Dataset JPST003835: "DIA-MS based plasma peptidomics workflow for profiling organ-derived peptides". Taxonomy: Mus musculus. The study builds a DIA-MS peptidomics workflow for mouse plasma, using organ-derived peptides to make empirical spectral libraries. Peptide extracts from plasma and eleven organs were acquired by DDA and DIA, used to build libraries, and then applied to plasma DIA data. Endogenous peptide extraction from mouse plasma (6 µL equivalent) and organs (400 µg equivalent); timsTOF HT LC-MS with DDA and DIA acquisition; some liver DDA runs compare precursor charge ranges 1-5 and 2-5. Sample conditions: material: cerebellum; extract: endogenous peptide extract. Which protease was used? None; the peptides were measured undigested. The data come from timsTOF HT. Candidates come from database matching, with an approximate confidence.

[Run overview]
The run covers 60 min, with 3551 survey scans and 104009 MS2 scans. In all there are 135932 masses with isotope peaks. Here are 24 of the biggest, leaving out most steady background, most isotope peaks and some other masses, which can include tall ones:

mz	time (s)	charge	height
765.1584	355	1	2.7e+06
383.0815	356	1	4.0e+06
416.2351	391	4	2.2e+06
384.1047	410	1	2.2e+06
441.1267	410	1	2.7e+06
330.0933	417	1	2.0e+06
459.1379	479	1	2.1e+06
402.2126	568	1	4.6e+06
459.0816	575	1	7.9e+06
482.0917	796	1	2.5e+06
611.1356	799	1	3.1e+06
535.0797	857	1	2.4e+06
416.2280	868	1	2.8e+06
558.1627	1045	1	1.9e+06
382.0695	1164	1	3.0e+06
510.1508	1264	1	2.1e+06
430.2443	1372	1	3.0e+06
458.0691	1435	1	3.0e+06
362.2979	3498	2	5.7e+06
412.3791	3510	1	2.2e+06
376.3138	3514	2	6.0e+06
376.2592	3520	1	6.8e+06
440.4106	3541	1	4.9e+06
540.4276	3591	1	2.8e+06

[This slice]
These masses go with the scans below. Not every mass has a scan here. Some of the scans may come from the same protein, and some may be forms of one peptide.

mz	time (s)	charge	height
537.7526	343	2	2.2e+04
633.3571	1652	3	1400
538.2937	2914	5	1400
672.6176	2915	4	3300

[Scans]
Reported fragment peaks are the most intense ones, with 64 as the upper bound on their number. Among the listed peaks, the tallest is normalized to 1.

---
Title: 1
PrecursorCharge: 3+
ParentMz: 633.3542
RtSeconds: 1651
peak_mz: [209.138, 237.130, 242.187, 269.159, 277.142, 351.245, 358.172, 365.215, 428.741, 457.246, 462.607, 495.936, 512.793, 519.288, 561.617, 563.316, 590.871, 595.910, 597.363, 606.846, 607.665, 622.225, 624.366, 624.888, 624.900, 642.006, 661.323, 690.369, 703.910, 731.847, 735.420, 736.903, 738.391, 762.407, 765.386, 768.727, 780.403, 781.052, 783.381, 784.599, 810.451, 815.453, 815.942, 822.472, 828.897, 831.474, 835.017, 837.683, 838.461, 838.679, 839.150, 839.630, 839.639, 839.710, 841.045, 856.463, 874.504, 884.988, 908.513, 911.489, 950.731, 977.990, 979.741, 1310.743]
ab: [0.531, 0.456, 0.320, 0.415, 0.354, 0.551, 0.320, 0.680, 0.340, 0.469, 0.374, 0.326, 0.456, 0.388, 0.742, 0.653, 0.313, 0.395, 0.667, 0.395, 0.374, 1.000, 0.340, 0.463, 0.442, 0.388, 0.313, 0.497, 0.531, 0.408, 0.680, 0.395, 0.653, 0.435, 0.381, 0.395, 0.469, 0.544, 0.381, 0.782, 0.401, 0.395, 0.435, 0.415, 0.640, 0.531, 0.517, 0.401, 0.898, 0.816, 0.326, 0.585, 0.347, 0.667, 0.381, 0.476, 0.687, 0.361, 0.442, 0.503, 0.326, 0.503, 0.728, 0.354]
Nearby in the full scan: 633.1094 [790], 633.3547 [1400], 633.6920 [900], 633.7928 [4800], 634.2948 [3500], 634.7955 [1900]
Matched peaks:
| m/z | ion |
|---|---|
| 269.159 | y2+ +HL |
| 911.489 | y8+ |
| 512.793 | y9++ +I |
| 563.316 | y10++ +T |
| 703.910 | y13++ +PAI |
| 831.474 | y16++ +GPT |
| 237.130 | b2+ +HV |
| 815.453 | b16++ |
| 765.386 | y7-H2O+ |
| 822.472 | y16-H2O++ |
| 856.463 | b9-H2O+ |
| 428.741 | b9-H2O++ |
| 209.138 | a2+ |
Top candidate: HVGPTPAITIKETVANHL [0.90]
From: GATA zinc finger domain-containing protein 1 (Gatad1, Q920S3)

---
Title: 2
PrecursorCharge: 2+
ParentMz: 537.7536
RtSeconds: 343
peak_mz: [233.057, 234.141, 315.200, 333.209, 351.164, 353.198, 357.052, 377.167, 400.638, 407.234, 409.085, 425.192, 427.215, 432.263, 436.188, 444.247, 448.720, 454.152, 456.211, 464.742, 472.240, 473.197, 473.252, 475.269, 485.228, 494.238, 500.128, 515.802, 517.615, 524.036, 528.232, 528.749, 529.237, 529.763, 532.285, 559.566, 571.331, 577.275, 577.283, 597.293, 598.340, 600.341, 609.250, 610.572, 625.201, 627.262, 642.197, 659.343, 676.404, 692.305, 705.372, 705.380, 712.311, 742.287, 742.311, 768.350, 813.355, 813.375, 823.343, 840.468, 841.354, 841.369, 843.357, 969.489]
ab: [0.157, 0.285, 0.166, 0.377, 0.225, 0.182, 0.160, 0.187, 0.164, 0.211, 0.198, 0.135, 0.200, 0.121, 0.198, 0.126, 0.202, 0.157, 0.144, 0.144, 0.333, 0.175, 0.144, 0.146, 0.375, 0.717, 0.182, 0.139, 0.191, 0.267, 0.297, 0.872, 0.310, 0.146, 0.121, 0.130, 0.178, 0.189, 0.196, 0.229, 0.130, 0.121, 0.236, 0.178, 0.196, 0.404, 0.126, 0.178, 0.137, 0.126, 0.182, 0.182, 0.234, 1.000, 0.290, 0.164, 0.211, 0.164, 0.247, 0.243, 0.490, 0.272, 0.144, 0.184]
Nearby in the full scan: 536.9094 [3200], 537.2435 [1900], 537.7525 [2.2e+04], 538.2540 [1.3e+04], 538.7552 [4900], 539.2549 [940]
Matched peaks:
| m/z | ion |
|---|---|
| 234.141 | y2+ +KS |
| 333.209 | y3+ +V |
| 577.283 | y5+ +ED |
| 705.380 | y6+ +K |
| 353.198 | y6++ |
| 627.262 | b5+ |
| 742.287 | b6+ +D |
| 841.354 | b7+ +V |
| 485.228 | b8++ +K |
| 315.200 | y3-H2O+ |
| 609.250 | b5-H2O+ |
| 823.343 | b7-H2O+ |
| 813.355 | a7+ |
| 528.749 | precursor-H2O++ |
| 529.237 | precursor-NH3++ |
| 472.240 | internal-KEDV |
Top candidate: [-17.0265]-QEEKEDVKS [0.99]
From: ATP synthase peripheral stalk subunit d, mitochondrial (Atp5pd, Q9DCX2)

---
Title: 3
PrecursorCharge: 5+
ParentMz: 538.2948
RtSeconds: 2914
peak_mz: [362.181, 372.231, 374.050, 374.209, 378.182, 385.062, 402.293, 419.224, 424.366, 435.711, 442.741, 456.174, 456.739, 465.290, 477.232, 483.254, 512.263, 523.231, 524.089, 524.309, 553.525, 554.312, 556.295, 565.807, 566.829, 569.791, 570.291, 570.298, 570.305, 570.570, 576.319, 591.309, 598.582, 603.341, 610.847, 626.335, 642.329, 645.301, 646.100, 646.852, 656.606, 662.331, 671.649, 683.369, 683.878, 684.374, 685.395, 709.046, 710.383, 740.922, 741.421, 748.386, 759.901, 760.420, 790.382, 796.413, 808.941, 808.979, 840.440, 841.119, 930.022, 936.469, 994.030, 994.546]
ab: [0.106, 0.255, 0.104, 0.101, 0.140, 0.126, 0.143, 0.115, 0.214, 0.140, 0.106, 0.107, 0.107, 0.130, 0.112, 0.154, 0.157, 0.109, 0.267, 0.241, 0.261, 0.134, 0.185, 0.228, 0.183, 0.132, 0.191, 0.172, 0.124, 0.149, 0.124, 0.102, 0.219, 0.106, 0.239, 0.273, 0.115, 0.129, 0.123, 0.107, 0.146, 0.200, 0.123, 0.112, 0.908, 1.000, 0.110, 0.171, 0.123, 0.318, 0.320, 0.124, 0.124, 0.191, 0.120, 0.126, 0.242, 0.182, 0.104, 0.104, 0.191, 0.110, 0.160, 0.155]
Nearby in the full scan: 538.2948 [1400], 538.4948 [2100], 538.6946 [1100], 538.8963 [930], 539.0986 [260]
Matched peaks:
| m/z | ion |
|---|---|
| 372.231 | y6++ |
| 566.829 | y9++ +FLE |
| 683.878 | y11++ +FS |
| 808.941 | y13++ +HI |
| 994.030 | y16++ +ELQ |
| 840.440 | y21+++ |
| 683.369 | b7-H2O+ |
| 684.374 | y11++ isotope |
Top candidate: APQLGPHELQHIFSFLEARDLLR [0.90]
From: F-box and WD-40 domain protein 17 (Fbxw17, Q8CFE8)

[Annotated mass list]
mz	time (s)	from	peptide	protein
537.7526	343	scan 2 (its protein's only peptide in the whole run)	[-17.0265]-QEEKEDVKS	Atp5pd (rests on one peptide)
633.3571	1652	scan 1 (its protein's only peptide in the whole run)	HVGPTPAITIKETVANHL	Gatad1 (rests on one peptide)
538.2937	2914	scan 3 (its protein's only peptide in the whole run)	APQLGPHELQHIFSFLEARDLLR	Fbxw17 (rests on one peptide)
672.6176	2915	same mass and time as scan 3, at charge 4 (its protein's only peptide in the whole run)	APQLGPHELQHIFSFLEARDLLR	Fbxw17 (rests on one peptide)